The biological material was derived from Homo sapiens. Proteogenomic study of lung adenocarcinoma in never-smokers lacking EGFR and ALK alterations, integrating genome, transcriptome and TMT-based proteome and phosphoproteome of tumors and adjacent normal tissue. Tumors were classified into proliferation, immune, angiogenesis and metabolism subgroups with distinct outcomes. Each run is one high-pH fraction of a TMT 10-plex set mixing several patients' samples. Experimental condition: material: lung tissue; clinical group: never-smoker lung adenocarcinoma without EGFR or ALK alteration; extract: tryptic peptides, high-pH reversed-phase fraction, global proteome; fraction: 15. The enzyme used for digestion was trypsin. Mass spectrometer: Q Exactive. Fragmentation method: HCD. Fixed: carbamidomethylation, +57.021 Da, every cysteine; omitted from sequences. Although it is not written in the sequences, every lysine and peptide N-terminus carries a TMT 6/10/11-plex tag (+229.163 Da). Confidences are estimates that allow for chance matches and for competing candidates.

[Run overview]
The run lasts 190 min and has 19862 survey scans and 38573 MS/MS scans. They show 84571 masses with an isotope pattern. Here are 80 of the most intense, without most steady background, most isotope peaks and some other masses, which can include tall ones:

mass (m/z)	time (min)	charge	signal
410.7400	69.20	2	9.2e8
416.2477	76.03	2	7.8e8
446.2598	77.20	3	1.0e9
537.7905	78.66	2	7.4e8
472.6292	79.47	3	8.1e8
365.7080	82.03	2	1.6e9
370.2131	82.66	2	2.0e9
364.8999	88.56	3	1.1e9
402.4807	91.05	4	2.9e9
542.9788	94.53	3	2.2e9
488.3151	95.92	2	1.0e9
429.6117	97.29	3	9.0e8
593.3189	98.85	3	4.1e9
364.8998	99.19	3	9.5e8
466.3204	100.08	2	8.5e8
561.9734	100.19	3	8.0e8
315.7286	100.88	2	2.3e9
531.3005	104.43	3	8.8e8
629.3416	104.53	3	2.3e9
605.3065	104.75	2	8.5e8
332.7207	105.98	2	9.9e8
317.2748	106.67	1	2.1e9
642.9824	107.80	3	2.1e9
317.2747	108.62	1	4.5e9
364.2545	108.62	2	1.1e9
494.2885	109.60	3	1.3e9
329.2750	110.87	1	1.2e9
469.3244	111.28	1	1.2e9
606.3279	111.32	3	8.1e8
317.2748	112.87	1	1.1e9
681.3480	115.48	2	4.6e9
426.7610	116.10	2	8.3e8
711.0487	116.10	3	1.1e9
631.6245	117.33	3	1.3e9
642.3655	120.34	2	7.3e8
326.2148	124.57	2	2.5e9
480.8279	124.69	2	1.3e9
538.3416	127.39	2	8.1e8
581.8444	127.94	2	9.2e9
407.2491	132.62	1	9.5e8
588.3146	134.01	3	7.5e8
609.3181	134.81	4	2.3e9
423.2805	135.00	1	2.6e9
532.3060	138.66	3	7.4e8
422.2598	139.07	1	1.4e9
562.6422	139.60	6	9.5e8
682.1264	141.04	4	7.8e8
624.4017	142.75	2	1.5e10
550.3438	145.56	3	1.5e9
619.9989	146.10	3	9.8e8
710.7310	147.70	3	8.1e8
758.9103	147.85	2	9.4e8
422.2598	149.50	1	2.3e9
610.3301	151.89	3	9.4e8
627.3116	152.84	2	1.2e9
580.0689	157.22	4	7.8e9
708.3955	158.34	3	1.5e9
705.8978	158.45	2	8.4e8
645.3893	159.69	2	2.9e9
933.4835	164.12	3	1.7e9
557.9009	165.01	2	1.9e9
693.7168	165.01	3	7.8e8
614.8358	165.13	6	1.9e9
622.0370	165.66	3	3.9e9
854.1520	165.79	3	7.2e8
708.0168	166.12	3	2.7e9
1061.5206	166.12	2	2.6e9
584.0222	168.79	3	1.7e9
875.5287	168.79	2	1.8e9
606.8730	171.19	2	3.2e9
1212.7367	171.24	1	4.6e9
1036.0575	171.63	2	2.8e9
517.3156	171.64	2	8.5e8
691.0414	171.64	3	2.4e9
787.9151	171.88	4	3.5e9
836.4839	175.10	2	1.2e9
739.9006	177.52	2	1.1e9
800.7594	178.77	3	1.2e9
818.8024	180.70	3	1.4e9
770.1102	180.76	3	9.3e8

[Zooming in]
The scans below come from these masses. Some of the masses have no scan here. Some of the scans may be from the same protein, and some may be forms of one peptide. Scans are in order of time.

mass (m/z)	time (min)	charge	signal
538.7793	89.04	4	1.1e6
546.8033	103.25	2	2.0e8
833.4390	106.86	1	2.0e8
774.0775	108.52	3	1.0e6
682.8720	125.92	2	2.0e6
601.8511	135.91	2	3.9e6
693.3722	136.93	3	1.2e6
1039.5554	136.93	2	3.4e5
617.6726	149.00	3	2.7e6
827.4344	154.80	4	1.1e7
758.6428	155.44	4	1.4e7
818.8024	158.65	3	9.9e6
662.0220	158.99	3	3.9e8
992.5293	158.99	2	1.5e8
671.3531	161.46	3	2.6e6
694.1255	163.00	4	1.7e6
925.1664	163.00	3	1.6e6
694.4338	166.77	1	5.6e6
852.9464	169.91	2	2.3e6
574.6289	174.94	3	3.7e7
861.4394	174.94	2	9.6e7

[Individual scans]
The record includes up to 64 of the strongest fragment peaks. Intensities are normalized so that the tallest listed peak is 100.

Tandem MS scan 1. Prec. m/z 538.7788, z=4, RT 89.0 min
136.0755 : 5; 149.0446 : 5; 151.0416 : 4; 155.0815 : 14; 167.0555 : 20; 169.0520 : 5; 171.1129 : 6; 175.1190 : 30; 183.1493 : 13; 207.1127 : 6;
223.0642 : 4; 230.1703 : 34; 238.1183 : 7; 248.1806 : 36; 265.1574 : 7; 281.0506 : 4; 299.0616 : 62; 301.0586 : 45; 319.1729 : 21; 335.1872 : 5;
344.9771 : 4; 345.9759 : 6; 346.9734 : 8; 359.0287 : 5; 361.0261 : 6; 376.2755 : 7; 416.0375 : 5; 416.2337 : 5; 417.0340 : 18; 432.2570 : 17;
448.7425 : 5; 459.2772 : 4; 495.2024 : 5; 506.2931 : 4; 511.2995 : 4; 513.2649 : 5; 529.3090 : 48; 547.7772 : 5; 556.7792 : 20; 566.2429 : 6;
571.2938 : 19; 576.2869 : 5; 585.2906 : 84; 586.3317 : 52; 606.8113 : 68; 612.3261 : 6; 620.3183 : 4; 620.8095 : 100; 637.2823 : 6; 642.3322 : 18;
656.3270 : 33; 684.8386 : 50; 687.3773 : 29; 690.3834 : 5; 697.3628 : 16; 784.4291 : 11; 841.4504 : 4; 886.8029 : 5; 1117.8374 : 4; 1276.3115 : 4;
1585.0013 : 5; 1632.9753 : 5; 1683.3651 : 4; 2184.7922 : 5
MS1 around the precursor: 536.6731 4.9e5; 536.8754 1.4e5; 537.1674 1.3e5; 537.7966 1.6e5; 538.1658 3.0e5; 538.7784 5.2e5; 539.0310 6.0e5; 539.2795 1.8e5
Proposed peptide: GERGPP[Oxidation]GESGAAGPTGPIGSR (70%)
Protein: Collagen alpha-2(I) chain (COL1A2, P08123), if the peptide is right
Peak identities: y1 at 175.1190, y3 at 319.1729, y4 at 432.2570, y5 at 529.3090, y5^2 at 265.1574, y6 at 586.3317, y7 at 687.3773, y8 at 784.4291, y9 at 841.4504, b2 at 416.2337, b7^2 at 448.7425, b8^2 at 513.2649, b9^2 at 556.7792, b10^2 at 585.2906, b11^2 at 620.8095, b12^2 at 656.3270, b13^2 at 684.8386, y5-H2O at 511.2995, y7-H2O^2 at 335.1872, b4-NH3 at 612.3261, b9-H2O^2 at 547.7772, b10-H2O^2 at 576.2869, int GP at 155.0815, int IG at 171.1129, intact tag at 230.1703

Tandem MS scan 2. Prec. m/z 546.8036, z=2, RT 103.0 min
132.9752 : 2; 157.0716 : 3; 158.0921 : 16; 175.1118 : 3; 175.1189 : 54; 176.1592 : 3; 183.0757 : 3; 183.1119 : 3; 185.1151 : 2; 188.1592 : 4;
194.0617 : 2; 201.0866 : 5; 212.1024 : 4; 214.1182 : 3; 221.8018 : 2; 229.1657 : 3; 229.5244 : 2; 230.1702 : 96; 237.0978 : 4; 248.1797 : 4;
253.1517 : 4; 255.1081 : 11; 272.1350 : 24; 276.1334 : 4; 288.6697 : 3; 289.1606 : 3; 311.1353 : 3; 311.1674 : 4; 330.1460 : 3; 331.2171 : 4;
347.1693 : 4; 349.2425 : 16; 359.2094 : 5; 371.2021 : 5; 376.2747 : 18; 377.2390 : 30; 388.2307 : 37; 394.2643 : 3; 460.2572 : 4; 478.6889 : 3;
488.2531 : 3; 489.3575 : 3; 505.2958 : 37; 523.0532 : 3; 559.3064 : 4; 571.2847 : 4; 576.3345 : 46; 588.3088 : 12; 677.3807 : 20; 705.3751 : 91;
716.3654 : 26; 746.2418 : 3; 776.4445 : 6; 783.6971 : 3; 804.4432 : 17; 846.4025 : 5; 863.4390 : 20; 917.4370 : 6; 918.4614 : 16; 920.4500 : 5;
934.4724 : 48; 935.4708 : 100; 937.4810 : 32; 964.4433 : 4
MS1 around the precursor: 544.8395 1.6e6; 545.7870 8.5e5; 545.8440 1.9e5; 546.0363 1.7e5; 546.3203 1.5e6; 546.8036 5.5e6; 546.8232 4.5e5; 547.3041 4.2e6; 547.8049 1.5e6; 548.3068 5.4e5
Proposed peptide: FQAEVNR (99%)
Protein: Endoplasmin (HSP90B1, P14625)
Peak identities: y1 at 175.1189, y2 at 289.1606, y3 at 388.2307, y5 at 588.3088, y6 at 716.3654, b1 at 377.2390, b2 at 505.2958, b3 at 576.3345, b4 at 705.3751, b5 at 804.4432, y1-NH3 at 158.0921, y2-NH3 at 272.1350, y3-NH3 at 371.2021, y5-NH3 at 571.2847, b3-NH3 at 559.3064, a1 at 349.2425, a4 at 677.3807, a5 at 776.4445, int AE-H2O at 183.0757, int AE at 201.0866, int VN at 214.1182, intact tag at 230.1702

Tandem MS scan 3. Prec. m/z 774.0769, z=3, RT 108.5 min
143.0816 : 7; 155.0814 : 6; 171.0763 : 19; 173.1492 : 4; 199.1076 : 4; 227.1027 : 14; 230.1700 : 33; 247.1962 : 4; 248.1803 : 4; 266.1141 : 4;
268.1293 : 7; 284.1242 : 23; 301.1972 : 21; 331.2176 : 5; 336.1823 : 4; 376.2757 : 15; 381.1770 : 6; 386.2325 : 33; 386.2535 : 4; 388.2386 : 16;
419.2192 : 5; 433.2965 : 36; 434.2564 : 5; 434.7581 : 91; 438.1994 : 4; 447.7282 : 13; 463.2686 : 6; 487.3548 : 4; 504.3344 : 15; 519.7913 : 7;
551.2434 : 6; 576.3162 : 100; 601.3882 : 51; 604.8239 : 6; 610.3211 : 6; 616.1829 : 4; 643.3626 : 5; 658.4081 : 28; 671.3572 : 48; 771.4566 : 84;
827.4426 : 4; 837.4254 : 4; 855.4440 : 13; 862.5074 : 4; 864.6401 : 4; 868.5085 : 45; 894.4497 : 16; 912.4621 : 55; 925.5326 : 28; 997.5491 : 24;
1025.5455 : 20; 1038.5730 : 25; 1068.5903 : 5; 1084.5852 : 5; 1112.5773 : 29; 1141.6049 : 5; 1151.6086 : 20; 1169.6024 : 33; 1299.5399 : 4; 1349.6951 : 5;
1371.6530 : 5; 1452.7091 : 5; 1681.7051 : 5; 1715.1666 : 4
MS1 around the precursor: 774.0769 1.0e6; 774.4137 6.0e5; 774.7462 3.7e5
Proposed peptide: TGP[Oxidation]P[Oxidation]GPSGISGP[Oxidation]P[Oxidation]GPP[Oxidation]GPAGK (75%)
Protein: Collagen alpha-2(I) chain (COL1A2, P08123), if the peptide is right
Peak identities: y1 at 376.2757, y2 at 433.2965, y3 at 504.3344, y4 at 601.3882, y4^2 at 301.1972, y5 at 658.4081, y6 at 771.4566, y6^2 at 386.2325, y7 at 868.5085, y7^2 at 434.7581, y8 at 925.5326, y8^2 at 463.2686, y9 at 1038.5730, y9^2 at 519.7913, y10^2 at 576.3162, y11^2 at 604.8239, b1 at 331.2176, b2 at 388.2386, b5 at 671.3572, b7 at 855.4440, b8 at 912.4621, b9 at 1025.5455, b10 at 1112.5773, b11 at 1169.6024, b14 at 1452.7091, b7-H2O at 837.4254, b8-H2O at 894.4497, a5 at 643.3626, a7 at 827.4426, a9 at 997.5491, a10 at 1084.5852, a11 at 1141.6049, int GP[Oxidation]-CO at 143.0816, int GP at 155.0814, int GP[Oxidation] at 171.0763, int P[Oxidation]P[Oxidation]-CO at 199.1076, int P[Oxidation]P[Oxidation] at 227.1027, int P[Oxidation]GP at 268.1293, int GP[Oxidation]P[Oxidation] at 284.1242, int P[Oxidation]P[Oxidation]GP at 381.1770, int P[Oxidation]GPP[Oxidation]G at 438.1994, int P[Oxidation]P[Oxidation]GPP[Oxidation]G at 551.2434, intact tag at 230.1700

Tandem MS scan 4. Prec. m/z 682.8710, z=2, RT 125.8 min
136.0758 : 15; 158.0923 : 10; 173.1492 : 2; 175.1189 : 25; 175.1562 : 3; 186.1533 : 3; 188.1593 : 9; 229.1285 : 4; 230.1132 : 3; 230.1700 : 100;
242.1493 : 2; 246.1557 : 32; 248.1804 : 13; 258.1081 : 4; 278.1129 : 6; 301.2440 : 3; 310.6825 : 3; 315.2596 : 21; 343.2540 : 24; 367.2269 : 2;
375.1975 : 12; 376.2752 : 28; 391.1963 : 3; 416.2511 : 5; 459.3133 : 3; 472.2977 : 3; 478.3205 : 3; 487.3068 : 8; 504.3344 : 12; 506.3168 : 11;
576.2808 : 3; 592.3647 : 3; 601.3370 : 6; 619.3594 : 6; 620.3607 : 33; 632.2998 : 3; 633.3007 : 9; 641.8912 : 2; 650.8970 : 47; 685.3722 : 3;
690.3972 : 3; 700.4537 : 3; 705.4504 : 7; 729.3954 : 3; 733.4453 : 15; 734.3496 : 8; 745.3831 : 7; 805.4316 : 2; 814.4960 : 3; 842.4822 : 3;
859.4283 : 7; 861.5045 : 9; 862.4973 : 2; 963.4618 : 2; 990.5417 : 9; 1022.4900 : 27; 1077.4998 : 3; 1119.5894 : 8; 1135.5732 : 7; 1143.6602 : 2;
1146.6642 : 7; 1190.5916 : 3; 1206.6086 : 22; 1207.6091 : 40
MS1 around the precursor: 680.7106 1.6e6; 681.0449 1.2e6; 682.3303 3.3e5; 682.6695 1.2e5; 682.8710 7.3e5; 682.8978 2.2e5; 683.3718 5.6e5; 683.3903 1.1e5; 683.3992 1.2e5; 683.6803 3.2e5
Proposed peptide: IYNLQEEAR (99%)
Protein: Caspase recruitment domain-containing protein 11 (CARD11, Q9BXL7)
Peak identities: y1 at 175.1189, y2 at 246.1557, y3 at 375.1975, y5 at 632.2998, y6 at 745.3831, y7 at 859.4283, y8 at 1022.4900, b1 at 343.2540, b2 at 506.3168, b3 at 620.3607, b4 at 733.4453, b5 at 861.5045, b6 at 990.5417, b7 at 1119.5894, y1-NH3 at 158.0923, y2-NH3 at 229.1285, a1 at 315.2596, a2 at 478.3205, a3 at 592.3647, a4 at 705.4504, int QE-CO at 230.1132, int LQ at 242.1493, int QE at 258.1081, int YN at 278.1129, int YNL at 391.1963, Imm-Y at 136.0758, intact tag at 230.1700

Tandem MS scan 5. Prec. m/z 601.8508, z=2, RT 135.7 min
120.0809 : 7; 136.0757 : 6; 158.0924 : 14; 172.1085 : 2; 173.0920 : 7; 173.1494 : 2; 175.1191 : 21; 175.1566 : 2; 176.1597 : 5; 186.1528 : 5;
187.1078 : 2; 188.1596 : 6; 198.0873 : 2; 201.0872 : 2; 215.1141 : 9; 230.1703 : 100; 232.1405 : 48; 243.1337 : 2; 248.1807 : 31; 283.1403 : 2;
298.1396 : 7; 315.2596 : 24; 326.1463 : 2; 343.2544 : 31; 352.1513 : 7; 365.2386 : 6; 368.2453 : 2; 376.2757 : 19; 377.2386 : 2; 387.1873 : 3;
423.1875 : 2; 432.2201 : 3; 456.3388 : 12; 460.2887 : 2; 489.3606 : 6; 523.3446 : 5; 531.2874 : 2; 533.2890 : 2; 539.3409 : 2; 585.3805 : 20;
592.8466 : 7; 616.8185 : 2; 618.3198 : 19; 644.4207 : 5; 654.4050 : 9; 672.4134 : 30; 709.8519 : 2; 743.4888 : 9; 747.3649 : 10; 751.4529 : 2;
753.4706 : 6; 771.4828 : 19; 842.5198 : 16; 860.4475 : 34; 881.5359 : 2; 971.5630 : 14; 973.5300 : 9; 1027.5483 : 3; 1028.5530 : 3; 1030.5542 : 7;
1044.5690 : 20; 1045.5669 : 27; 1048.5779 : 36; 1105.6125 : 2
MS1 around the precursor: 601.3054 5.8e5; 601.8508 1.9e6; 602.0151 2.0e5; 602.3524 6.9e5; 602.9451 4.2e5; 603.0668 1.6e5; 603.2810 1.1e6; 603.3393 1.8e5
Proposed peptide: ILESVAEGR (99%)
Protein: Probable ATP-dependent RNA helicase DDX41 (DDX41, Q9UJV9)
Peak identities: y1 at 175.1191, y2 at 232.1405, y4 at 432.2201, y5 at 531.2874, y6 at 618.3198, y7 at 747.3649, y8 at 860.4475, b1 at 343.2544, b2 at 456.3388, b3 at 585.3805, b4 at 672.4134, b5 at 771.4828, b6 at 842.5198, b7 at 971.5630, y1-NH3 at 158.0924, y2-NH3 at 215.1141, b4-H2O at 654.4050, b5-H2O at 753.4706, a1 at 315.2596, a4 at 644.4207, a5 at 743.4888, parent-H2O^2 at 592.8466, int AE-CO at 173.0920, int SV at 187.1078, int AE at 201.0872, int LE at 243.1337, int ESVA at 387.1873, intact tag at 230.1703

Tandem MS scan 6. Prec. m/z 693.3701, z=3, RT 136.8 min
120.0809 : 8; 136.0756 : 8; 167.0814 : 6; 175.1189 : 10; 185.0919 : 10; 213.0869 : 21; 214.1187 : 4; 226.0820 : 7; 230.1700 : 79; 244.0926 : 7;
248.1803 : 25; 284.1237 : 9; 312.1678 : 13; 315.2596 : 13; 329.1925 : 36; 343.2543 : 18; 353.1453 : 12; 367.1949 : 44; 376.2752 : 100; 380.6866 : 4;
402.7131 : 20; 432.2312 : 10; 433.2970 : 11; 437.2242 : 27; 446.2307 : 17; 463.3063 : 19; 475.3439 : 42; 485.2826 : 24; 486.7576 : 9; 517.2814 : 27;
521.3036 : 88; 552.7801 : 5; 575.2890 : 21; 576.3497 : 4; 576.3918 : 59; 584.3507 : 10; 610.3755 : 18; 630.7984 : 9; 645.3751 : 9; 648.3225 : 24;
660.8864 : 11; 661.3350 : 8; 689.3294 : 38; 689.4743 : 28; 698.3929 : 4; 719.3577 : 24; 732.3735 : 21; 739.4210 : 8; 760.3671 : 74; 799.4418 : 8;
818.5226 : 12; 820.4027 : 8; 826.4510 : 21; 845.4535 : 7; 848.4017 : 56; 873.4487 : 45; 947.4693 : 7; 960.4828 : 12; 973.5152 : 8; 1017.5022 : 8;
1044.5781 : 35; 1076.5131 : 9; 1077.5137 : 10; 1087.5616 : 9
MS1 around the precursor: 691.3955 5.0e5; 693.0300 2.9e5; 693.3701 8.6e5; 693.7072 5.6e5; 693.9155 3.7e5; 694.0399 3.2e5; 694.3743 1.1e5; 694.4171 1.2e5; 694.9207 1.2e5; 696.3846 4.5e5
Proposed peptide: TDENALSGNEELTVK (99%)
Protein: Endoplasmin (HSP90B1, P14625)
Peak identities: y1 at 376.2752, y2 at 475.3439, y3 at 576.3918, y4 at 689.4743, y5 at 818.5226, b3 at 575.2890, b4 at 689.3294, b5 at 760.3671, b6 at 873.4487, b7 at 960.4828, b8 at 1017.5022, y7-NH3 at 1044.5781, a4 at 661.3350, a5 at 732.3735, a6 at 845.4535, intact tag at 230.1700

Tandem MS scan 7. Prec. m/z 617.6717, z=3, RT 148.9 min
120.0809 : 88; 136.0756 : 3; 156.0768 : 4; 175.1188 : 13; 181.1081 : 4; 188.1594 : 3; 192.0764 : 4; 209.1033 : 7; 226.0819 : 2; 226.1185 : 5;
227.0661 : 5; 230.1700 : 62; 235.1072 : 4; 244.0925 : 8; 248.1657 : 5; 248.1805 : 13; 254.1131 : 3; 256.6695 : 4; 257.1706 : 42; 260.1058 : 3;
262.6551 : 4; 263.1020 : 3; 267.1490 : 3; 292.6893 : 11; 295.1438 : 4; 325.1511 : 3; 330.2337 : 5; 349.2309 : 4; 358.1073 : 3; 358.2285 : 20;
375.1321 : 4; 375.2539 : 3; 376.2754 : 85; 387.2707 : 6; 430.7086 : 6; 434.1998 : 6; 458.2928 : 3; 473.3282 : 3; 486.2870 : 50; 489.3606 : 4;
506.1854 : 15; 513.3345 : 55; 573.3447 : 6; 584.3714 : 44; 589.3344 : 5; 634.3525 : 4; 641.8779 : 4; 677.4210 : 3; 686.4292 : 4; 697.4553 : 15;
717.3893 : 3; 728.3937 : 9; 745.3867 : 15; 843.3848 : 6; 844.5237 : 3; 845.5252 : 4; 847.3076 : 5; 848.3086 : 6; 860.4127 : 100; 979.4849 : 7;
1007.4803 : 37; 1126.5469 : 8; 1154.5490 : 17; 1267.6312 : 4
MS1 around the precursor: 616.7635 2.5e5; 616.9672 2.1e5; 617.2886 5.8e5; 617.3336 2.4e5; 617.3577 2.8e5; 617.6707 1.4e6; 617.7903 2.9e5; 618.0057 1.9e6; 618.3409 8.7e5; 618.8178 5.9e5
Proposed peptide: QQMQDFFLAHK (99%)
Protein: Serrate RNA effector molecule homolog (SRRT, Q9BXP5)
Peak identities: y1 at 376.2754, y2 at 513.3345, y2^2 at 257.1706, y3 at 584.3714, y3^2 at 292.6893, y4 at 697.4553, y4^2 at 349.2309, y5 at 844.5237, b1 at 358.2285, b2 at 486.2870, b4 at 745.3867, b5 at 860.4127, b6 at 1007.4803, b7 at 1154.5490, b8 at 1267.6312, b5-NH3 at 843.3848, a1 at 330.2337, a2 at 458.2928, a3 at 589.3344, a4 at 717.3893, a6 at 979.4849, a7 at 1126.5469, int AH-CO at 181.1081, int AH at 209.1033, int DF-CO at 235.1072, int QD at 244.0925, int QM at 260.1058, int DF at 263.1020, int FF-CO at 267.1490, int FF at 295.1438, int MQD at 375.1321, Imm-F at 120.0809, intact tag at 230.1700

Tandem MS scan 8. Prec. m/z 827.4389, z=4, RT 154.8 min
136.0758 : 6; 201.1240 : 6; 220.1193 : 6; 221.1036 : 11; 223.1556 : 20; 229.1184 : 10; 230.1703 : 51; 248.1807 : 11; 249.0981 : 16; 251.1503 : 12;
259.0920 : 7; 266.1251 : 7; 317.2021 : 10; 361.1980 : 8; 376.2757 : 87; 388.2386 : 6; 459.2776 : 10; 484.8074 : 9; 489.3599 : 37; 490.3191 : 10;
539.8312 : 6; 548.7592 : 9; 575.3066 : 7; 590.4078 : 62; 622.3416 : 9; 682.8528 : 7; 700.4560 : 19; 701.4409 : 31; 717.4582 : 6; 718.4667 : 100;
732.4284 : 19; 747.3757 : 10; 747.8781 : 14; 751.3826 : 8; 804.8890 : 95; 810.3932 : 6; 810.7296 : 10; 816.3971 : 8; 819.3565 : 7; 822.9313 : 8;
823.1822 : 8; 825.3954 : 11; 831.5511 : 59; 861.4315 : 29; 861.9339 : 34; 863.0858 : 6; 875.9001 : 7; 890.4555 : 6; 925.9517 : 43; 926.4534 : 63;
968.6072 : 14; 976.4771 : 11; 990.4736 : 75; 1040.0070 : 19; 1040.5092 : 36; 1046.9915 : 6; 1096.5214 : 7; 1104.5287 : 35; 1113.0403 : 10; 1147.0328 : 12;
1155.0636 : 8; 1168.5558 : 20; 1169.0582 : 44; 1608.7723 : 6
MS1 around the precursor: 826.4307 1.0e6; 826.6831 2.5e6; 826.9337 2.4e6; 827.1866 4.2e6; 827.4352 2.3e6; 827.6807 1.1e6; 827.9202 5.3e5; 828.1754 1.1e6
Proposed peptide: SAAYERLENTEDIEEVEQHIQTIK picked at isotope +3 (99%)
Protein: Lysosomal cobalamin transport escort protein LMBD1 (LMBRD1, Q9NUN5)
Peak identities: y1 at 376.2757, y2 at 489.3599, y3 at 590.4078, y4 at 718.4667, y5 at 831.5511, y6 at 968.6072, y6^2 at 484.8074, b1 at 317.2021, b2 at 388.2386, b3 at 459.2776, b4 at 622.3416, b5 at 751.3826, b8^2 at 575.3066, b10^2 at 682.8528, b11^2 at 747.3757, b12 at 1608.7723, b12^2 at 804.8890, b13^2 at 861.4315, b14^2 at 925.9517, b15^2 at 990.4736, b16^2 at 1040.0070, b17^2 at 1104.5287, b18^2 at 1168.5558, y4-H2O at 700.4560, y4-NH3 at 701.4409, y7-H2O^2 at 539.8312, b6-NH3 at 890.4555, int DI-CO at 201.1240, int HI-CO at 223.1556, int DI at 229.1184, int HI at 251.1503, int EE at 259.0920, int QH at 266.1251, Imm-Y at 136.0758, intact tag at 230.1703, b11^2 M+1 at 747.8781, b13^2 M+1 at 861.9339, b14^2 M+1 at 926.4534, b16^2 M+1 at 1040.5092, b18^2 M+1 at 1169.0582

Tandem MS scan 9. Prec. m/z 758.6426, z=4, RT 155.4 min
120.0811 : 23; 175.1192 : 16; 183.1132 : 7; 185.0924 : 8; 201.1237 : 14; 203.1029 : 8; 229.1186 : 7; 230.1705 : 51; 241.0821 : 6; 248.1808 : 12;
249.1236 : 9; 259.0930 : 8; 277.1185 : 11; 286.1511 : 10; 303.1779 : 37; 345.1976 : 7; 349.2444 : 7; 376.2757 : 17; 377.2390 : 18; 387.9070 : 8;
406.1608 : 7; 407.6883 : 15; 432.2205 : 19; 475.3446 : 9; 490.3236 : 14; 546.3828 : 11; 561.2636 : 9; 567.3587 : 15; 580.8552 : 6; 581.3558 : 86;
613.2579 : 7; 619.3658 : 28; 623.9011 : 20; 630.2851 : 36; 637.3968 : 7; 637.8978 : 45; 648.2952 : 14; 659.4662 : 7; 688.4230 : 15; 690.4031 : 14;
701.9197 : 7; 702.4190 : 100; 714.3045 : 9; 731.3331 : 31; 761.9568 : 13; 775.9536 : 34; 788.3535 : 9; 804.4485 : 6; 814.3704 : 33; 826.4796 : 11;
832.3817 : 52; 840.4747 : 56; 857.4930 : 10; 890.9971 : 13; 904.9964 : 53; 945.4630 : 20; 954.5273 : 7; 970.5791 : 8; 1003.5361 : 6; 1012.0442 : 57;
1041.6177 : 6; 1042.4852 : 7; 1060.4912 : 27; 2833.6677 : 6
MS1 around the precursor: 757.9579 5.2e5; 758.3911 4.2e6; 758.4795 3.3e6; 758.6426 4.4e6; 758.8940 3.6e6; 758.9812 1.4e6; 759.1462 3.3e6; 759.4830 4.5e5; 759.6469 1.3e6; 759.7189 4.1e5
Proposed peptide: FLEANKIEFEEVDITM[Oxidation]SEEQR (90%)
Protein: SH3 domain-binding glutamic acid-rich-like protein 2 (SH3BGRL2, Q9UJC5)
Peak identities: y1 at 175.1192, y2 at 303.1779, y3 at 432.2205, y4 at 561.2636, y5 at 648.2952, b1 at 377.2390, b2 at 490.3236, b3 at 619.3658, b4 at 690.4031, b5 at 804.4485, b6^2 at 581.3558, b7^2 at 637.8978, b8^2 at 702.4190, b9^2 at 775.9536, b10^2 at 840.4747, b11^2 at 904.9964, b12^2 at 954.5273, b13^2 at 1012.0442, y2-NH3 at 286.1511, y5-H2O at 630.2851, y6-CH4SO at 731.3331, y7-CH4SO at 832.3817, y8-CH4SO at 945.4630, y9-CH4SO at 1060.4912, b13-NH3^2 at 1003.5361, a1 at 349.2444, int EV-CO at 201.1237, int EV at 229.1186, int EE-H2O at 241.0821, int EF-CO at 249.1236, int EE at 259.0930, int EF at 277.1185, int EFE at 406.1608, Imm-F at 120.0811, intact tag at 230.1705
Likely co-fragmented peptide: DLNSVVIAVK (2+, m/z 758.48): y1 at 376.2757, y2 at 475.3446, y3 at 546.3828, y4 at 659.4662, b6 at 857.4930, b7 at 970.5791, b8 at 1041.6177

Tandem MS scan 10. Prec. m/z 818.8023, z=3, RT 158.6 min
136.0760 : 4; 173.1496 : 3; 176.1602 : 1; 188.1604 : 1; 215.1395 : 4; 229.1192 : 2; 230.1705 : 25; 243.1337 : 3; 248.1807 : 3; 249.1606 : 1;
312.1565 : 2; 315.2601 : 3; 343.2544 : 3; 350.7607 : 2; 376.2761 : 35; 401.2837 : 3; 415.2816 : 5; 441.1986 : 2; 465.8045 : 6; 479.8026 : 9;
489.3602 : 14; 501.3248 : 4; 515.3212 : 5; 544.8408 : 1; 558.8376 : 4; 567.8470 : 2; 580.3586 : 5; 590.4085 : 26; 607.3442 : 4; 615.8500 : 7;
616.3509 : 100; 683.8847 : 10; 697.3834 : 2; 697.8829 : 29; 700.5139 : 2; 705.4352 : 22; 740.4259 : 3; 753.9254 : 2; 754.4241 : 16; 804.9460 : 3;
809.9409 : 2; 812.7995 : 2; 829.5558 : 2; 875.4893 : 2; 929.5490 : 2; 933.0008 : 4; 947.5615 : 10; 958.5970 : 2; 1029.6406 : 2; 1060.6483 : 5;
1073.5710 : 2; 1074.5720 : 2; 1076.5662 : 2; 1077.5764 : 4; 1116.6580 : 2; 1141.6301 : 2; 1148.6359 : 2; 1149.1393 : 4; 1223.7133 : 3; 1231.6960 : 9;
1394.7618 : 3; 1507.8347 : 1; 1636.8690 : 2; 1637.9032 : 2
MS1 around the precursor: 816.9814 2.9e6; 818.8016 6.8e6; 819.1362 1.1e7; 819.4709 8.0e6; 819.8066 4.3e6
Proposed peptide: LKEEASDYLELDTIK (99%)
Protein: Endoplasmin (HSP90B1, P14625)
Peak identities: y1 at 376.2761, y2 at 489.3602, y3 at 590.4085, y4 at 705.4352, y6 at 947.5615, y7 at 1060.6483, y8 at 1223.7133, b1 at 343.2544, b2 at 700.5139, b2^2 at 350.7607, b3 at 829.5558, b3^2 at 415.2816, b4 at 958.5970, b4^2 at 479.8026, b5 at 1029.6406, b5^2 at 515.3212, b6 at 1116.6580, b6^2 at 558.8376, b7 at 1231.6960, b7^2 at 616.3509, b8 at 1394.7618, b8^2 at 697.8829, b9 at 1507.8347, b9^2 at 754.4241, b11^2 at 875.4893, b12^2 at 933.0008, y6-H2O at 929.5490, b7-H2O^2 at 607.3442, b10-H2O^2 at 809.9409, a1 at 315.2601, parent-H2O^3 at 812.7995, int TI at 215.1395, int LD at 229.1192, int LE at 243.1337, Imm-Y at 136.0760, intact tag at 230.1705

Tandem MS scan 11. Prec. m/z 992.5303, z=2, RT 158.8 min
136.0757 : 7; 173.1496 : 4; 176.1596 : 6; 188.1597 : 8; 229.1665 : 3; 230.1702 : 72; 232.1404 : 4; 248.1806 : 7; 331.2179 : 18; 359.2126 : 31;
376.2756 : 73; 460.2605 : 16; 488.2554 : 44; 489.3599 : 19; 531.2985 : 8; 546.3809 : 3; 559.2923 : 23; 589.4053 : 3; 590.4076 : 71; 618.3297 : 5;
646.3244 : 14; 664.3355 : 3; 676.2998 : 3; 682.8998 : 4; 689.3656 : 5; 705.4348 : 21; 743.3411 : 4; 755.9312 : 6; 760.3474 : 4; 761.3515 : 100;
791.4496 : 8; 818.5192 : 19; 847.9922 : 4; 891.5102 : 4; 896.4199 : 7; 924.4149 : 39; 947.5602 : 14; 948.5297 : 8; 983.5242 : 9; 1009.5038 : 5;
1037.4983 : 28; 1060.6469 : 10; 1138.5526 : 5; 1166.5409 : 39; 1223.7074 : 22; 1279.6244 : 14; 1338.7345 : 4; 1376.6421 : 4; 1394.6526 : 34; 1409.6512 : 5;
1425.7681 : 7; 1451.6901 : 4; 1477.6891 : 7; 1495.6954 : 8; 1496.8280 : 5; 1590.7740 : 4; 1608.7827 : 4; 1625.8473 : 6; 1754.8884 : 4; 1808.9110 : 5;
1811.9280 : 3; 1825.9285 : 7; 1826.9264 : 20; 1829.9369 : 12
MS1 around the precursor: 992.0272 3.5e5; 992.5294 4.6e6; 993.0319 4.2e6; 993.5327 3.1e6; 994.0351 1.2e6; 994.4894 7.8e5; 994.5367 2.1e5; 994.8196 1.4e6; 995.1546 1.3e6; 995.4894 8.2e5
Relative to scan 10, the neutral mass is about 470.34 Da lighter. The peaks in common include scan 10's y1, y2, y3, y4, y6, y7 and y8. Shifted by that mass: scan 10's b3 to 359.2126 (b1 here), b4 to 488.2554 (b2 here), b5 to 559.2923 (b3 here), b6 to 646.3244 (b4 here), b7 to 761.3515 (b5 here).
Proposed peptide: EEASDYLELDTIK (99%)
Protein: Endoplasmin (HSP90B1, P14625)
Peak identities: y1 at 376.2756, y2 at 489.3599, y3 at 590.4076, y4 at 705.4348, y5 at 818.5192, y6 at 947.5602, y7 at 1060.6469, y8 at 1223.7074, y9 at 1338.7345, y10 at 1425.7681, y12 at 1625.8473, b1 at 359.2126, b2 at 488.2554, b3 at 559.2923, b4 at 646.3244, b5 at 761.3515, b6 at 924.4149, b7 at 1037.4983, b8 at 1166.5409, b9 at 1279.6244, b10 at 1394.6526, b11 at 1495.6954, b12 at 1608.7827, b5-H2O at 743.3411, b10-H2O at 1376.6421, b11-H2O at 1477.6891, b12-H2O at 1590.7740, a1 at 331.2179, a2 at 460.2605, a3 at 531.2985, a4 at 618.3297, a6 at 896.4199, a7 at 1009.5038, a8 at 1138.5526, parent-H2O^2 at 983.5242, Imm-Y at 136.0757, intact tag at 230.1702

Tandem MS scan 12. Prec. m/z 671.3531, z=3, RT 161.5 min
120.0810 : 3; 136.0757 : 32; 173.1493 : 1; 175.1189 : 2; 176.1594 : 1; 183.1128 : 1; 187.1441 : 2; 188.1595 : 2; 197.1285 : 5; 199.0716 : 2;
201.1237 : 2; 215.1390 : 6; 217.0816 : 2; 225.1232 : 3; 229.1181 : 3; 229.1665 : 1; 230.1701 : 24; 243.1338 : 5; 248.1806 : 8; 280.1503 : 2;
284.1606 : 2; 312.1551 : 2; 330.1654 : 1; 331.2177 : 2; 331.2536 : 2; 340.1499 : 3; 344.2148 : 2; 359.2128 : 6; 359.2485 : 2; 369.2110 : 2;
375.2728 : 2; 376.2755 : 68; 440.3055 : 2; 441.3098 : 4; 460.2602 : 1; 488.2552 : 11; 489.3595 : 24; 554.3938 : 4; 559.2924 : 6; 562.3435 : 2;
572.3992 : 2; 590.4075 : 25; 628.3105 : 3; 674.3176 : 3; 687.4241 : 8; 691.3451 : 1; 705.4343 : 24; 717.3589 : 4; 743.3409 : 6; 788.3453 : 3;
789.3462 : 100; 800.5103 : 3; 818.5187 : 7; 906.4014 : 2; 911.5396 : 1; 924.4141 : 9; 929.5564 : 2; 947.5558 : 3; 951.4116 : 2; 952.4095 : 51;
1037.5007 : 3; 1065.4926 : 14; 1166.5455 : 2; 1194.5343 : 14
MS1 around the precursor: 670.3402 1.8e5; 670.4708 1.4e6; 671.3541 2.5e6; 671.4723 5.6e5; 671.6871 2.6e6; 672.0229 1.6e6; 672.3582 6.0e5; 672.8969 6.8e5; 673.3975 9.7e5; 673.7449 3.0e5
Against scan 11, the neutral mass is about 27.99 Da heavier. Recurring here: scan 11's b2, b3, y1, y2, y3, y4, y5 and y6. Shifted by that mass: scan 11's b4 to 674.3176, b5 to 789.3462, b6 to 952.4095, b7 to 1065.4926, b8 to 1194.5343.
Proposed peptide: EEAS[Formyl]DYLELDTIK (85%)
Protein: Endoplasmin (HSP90B1, P14625)
Peak identities: y1 at 376.2755, y2 at 489.3595, y3 at 590.4075, y4 at 705.4343, y5 at 818.5187, y6 at 947.5558, b1 at 359.2128, b2 at 488.2552, b3 at 559.2924, b4 at 674.3176, b5 at 789.3462, b6 at 952.4095, b7 at 1065.4926, b8 at 1194.5343, y1-NH3 at 359.2485, y3-H2O at 572.3992, y4-H2O at 687.4241, y4-H2O^2 at 344.2148, y5-H2O at 800.5103, y6-H2O at 929.5564, a1 at 331.2177, a2 at 460.2602, a6 at 924.4141, a7 at 1037.5007, a8 at 1166.5455, int TI-CO at 187.1441, int TI-H2O at 197.1285, int DT-H2O at 199.0716, int LD-CO at 201.1237, int TI at 215.1390, int DT at 217.0816, int LE-H2O at 225.1232, int LD at 229.1181, int LE at 243.1338, int LDT-H2O at 312.1551, int LDT at 330.1654, Imm-Y at 136.0757, intact tag at 230.1701

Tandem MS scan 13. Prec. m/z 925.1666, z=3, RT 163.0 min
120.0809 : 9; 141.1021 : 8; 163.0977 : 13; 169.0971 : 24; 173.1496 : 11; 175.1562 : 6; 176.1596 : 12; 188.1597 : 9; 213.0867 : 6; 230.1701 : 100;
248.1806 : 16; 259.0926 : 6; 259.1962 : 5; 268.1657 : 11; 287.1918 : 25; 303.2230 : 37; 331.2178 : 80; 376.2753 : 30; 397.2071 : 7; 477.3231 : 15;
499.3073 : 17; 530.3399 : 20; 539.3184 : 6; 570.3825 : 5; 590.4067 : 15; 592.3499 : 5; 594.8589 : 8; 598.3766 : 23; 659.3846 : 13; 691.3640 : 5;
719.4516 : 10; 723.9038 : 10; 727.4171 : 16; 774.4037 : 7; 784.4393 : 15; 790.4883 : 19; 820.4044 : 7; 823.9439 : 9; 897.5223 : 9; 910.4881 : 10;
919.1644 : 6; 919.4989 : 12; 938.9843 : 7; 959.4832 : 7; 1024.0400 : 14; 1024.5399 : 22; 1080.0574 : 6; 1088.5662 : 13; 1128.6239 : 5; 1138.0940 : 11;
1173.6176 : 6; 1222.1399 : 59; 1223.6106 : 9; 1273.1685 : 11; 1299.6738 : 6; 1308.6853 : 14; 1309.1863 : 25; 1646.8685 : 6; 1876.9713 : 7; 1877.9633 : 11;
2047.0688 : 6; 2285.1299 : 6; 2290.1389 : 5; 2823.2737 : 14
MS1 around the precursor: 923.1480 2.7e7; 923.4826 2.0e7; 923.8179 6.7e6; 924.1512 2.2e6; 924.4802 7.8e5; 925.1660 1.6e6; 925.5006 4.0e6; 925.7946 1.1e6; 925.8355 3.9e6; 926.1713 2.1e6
Proposed peptide: TPAVEGLTEAEEEELRAELTK (99%)
Protein: Tumor protein D54 (TPD52L2, O43399)
Peak identities: y1 at 376.2753, y2 at 477.3231, y3 at 590.4067, y4 at 719.4516, y5 at 790.4883, y7^2 at 530.3399, y8^2 at 594.8589, y9^2 at 659.3846, y10^2 at 723.9038, y12 at 1646.8685, y12^2 at 823.9439, y14 at 1876.9713, y14^2 at 938.9843, y16 at 2047.0688, y16^2 at 1024.0400, y17^2 at 1088.5662, y18^2 at 1138.0940, y19^2 at 1173.6176, y20^2 at 1222.1399, b1 at 331.2178, b3 at 499.3073, b4 at 598.3766, b5 at 727.4171, b6 at 784.4393, b7 at 897.5223, y3-NH3^2 at 287.1918, y17-NH3^2 at 1080.0574, a1 at 303.2230, a4 at 570.3825, parent-H2O^3 at 919.1644, parent-NH3^3 at 919.4989, int PA-CO at 141.1021, int PA at 169.0971, int EE at 259.0926, int PAV at 268.1657, int PAVE at 397.2071, intact tag at 230.1701, y16^2 M+1 at 1024.5399, y14 M+1 at 1877.9633

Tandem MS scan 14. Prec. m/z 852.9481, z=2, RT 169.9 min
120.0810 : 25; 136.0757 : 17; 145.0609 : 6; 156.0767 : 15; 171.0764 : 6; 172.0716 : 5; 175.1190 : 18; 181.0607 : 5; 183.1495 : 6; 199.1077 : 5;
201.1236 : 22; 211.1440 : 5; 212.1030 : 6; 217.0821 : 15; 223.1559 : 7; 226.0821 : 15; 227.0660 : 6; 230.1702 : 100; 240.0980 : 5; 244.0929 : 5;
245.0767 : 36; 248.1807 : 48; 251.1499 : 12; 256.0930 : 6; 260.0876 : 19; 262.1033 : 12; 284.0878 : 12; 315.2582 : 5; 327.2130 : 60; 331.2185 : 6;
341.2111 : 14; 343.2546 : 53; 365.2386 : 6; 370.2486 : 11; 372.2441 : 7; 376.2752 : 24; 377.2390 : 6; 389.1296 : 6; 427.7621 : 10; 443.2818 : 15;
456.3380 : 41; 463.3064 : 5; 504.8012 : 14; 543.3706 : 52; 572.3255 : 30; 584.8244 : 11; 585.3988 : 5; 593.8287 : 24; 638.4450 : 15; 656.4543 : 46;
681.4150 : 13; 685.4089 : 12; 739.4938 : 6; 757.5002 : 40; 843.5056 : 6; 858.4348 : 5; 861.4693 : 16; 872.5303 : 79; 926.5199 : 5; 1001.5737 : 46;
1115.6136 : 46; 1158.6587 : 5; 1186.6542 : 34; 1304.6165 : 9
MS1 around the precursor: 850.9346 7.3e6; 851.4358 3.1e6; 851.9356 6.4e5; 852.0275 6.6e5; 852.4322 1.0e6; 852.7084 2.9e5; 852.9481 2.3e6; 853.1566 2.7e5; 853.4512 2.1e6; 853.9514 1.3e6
Proposed peptide: LISLTDENALSGNE (99%)
Protein: Endoplasmin (HSP90B1, P14625)
Peak identities: y2 at 262.1033, b1 at 343.2546, b2 at 456.3380, b3 at 543.3706, b4 at 656.4543, b5 at 757.5002, b6 at 872.5303, b7 at 1001.5737, b8 at 1115.6136, b9 at 1186.6542, y2-H2O at 244.0929, y2-NH3 at 245.0767, y4-NH3 at 389.1296, b4-H2O at 638.4450, b5-H2O at 739.4938, a1 at 315.2582, a9 at 1158.6587, int SG at 145.0609, int GN at 172.0716, int IS at 201.1236, int TD at 217.0821, intact tag at 230.1702

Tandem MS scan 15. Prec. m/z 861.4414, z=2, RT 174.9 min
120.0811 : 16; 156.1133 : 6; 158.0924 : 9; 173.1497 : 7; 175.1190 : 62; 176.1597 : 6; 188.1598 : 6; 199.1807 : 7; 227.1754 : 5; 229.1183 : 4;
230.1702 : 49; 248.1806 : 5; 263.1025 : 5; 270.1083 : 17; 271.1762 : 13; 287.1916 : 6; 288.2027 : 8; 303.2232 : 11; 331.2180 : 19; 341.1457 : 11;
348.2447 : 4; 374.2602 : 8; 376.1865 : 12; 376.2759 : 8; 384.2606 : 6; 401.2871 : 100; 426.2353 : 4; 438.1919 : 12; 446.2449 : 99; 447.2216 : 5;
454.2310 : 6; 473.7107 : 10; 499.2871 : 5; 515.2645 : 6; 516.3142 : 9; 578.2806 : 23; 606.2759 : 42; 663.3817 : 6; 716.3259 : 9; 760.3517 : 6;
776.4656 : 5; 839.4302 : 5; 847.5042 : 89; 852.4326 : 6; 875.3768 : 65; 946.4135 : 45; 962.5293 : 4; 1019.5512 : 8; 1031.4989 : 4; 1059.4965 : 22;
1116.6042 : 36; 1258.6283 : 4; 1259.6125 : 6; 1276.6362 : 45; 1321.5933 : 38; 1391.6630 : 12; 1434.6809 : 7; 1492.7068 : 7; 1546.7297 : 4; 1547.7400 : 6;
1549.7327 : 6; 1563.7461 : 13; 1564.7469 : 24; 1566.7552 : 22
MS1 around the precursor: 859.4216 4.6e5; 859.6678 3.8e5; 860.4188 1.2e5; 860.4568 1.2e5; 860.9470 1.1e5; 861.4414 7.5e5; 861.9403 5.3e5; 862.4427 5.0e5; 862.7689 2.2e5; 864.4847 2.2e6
Proposed peptide: TDCPGDALFDLLR (99%)
Protein: N-acetylmuramoyl-L-alanine amidase (PGLYRP2, Q96PD5)
Peak identities: y1 at 175.1190, y2 at 288.2027, y3 at 401.2871, y4 at 516.3142, y5 at 663.3817, y6 at 776.4656, y7 at 847.5042, y8 at 962.5293, y9 at 1019.5512, y10 at 1116.6042, y11 at 1276.6362, y12 at 1391.6630, b1 at 331.2180, b2 at 446.2449, b3 at 606.2759, b5 at 760.3517, b6 at 875.3768, b7 at 946.4135, b8 at 1059.4965, b10 at 1321.5933, b11 at 1434.6809, y1-NH3 at 158.0924, y2-NH3 at 271.1762, y3-NH3 at 384.2606, y4-NH3 at 499.2871, y11-H2O at 1258.6283, y11-NH3 at 1259.6125, a1 at 303.2232, a3 at 578.2806, a8 at 1031.4989, parent-H2O^2 at 852.4326, int LL-CO at 199.1807, int LL at 227.1754, int DL at 229.1183, int FD at 263.1025, int PGD at 270.1083, int PGDA at 341.1457, int LFD at 376.1865, int DALF at 447.2216, int PGDAL at 454.2310, Imm-F at 120.0811, intact tag at 230.1702

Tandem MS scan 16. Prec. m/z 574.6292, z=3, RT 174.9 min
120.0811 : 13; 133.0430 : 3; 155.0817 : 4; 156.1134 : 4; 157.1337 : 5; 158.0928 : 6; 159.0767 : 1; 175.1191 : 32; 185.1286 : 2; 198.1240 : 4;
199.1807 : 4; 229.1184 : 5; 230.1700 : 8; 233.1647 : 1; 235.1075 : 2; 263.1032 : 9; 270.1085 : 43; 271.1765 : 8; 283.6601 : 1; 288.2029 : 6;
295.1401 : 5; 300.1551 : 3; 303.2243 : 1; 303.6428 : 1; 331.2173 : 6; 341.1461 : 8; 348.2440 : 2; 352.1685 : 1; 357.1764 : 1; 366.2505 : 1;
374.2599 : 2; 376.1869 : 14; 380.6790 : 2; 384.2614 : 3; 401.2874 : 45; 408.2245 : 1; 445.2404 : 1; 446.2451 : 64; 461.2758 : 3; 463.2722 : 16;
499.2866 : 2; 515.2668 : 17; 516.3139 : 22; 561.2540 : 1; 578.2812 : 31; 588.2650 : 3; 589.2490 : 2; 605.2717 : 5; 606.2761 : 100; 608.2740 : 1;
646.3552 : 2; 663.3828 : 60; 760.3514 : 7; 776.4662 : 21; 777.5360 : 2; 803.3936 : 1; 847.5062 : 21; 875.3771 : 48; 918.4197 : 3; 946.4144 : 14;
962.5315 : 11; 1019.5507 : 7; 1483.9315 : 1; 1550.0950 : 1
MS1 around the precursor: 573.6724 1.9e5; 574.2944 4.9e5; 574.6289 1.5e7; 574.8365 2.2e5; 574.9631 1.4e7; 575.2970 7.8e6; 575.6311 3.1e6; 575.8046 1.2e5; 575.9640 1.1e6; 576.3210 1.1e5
Same neutral mass as scan 15, at another charge and at about the same time. The peaks in common include that scan's y2, y3, y4, y5, y6, y7, y8 and y9.
Proposed peptide: TDCPGDALFDLLR (99%)
Protein: N-acetylmuramoyl-L-alanine amidase (PGLYRP2, Q96PD5)
Peak identities: y1 at 175.1191, y2 at 288.2029, y3 at 401.2874, y4 at 516.3139, y5 at 663.3828, y6 at 776.4662, y7 at 847.5062, y8 at 962.5315, y9 at 1019.5507, b1 at 331.2173, b2 at 446.2451, b3 at 606.2761, b5 at 760.3514, b6 at 875.3771, b7 at 946.4144, y1-NH3 at 158.0928, y2-NH3 at 271.1765, y3-NH3 at 384.2614, y4-NH3 at 499.2866, y5-NH3 at 646.3552, b3-H2O at 588.2650, a1 at 303.2243, a3 at 578.2812, a7 at 918.4197, int PG at 155.0817, int AL-CO at 157.1337, int AL at 185.1286, int DL at 229.1184, int FD-CO at 235.1075, int FD at 263.1032, int PGD at 270.1085, int DAL at 300.1551, int PGDA at 341.1461, int GDAL at 357.1764, int LFD at 376.1869, Imm-F at 120.0811, Imm-C(cam) at 133.0430, intact tag at 230.1700

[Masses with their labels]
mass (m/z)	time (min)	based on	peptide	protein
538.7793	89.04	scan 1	GERGPP[Oxidation]GESGAAGPTGPIGSR (uncertain)	COL1A2, if the peptide is right
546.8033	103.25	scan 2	FQAEVNR	HSP90B1
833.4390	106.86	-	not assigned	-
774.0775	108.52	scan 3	TGP[Oxidation]P[Oxidation]GPSGISGP[Oxidation]P[Oxidation]GPP[Oxidation]GPAGK (uncertain)	COL1A2, if the peptide is right
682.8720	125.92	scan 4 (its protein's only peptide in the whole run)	IYNLQEEAR	CARD11 (rests on one peptide)
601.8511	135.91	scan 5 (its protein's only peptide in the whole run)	ILESVAEGR	DDX41 (rests on one peptide)
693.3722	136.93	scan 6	TDENALSGNEELTVK	HSP90B1
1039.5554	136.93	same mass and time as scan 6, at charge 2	TDENALSGNEELTVK	HSP90B1
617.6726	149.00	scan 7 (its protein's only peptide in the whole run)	QQMQDFFLAHK	SRRT (rests on one peptide)
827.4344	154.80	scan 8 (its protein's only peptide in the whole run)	SAAYERLENTEDIEEVEQHIQTIK picked at isotope +3	LMBRD1 (rests on one peptide)
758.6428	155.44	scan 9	FLEANKIEFEEVDITM[Oxidation]SEEQR	SH3BGRL2
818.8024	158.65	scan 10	LKEEASDYLELDTIK	HSP90B1
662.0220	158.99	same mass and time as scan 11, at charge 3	EEASDYLELDTIK	HSP90B1
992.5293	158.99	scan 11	EEASDYLELDTIK	HSP90B1
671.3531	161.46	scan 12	EEAS[Formyl]DYLELDTIK	HSP90B1
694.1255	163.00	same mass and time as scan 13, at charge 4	TPAVEGLTEAEEEELRAELTK	TPD52L2
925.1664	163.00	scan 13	TPAVEGLTEAEEEELRAELTK	TPD52L2
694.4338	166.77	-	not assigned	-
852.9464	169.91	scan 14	LISLTDENALSGNE	HSP90B1
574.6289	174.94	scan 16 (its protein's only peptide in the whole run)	TDCPGDALFDLLR	PGLYRP2 (rests on one peptide)
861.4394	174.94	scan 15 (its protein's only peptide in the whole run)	TDCPGDALFDLLR	PGLYRP2 (rests on one peptide)

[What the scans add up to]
- Scans 2, 6, 10, 11, 12 and 14: 5 peptides of Endoplasmin (HSP90B1, P14625). These scans cover residues 78-84, 117-135 and 251-265 of its 803 residues.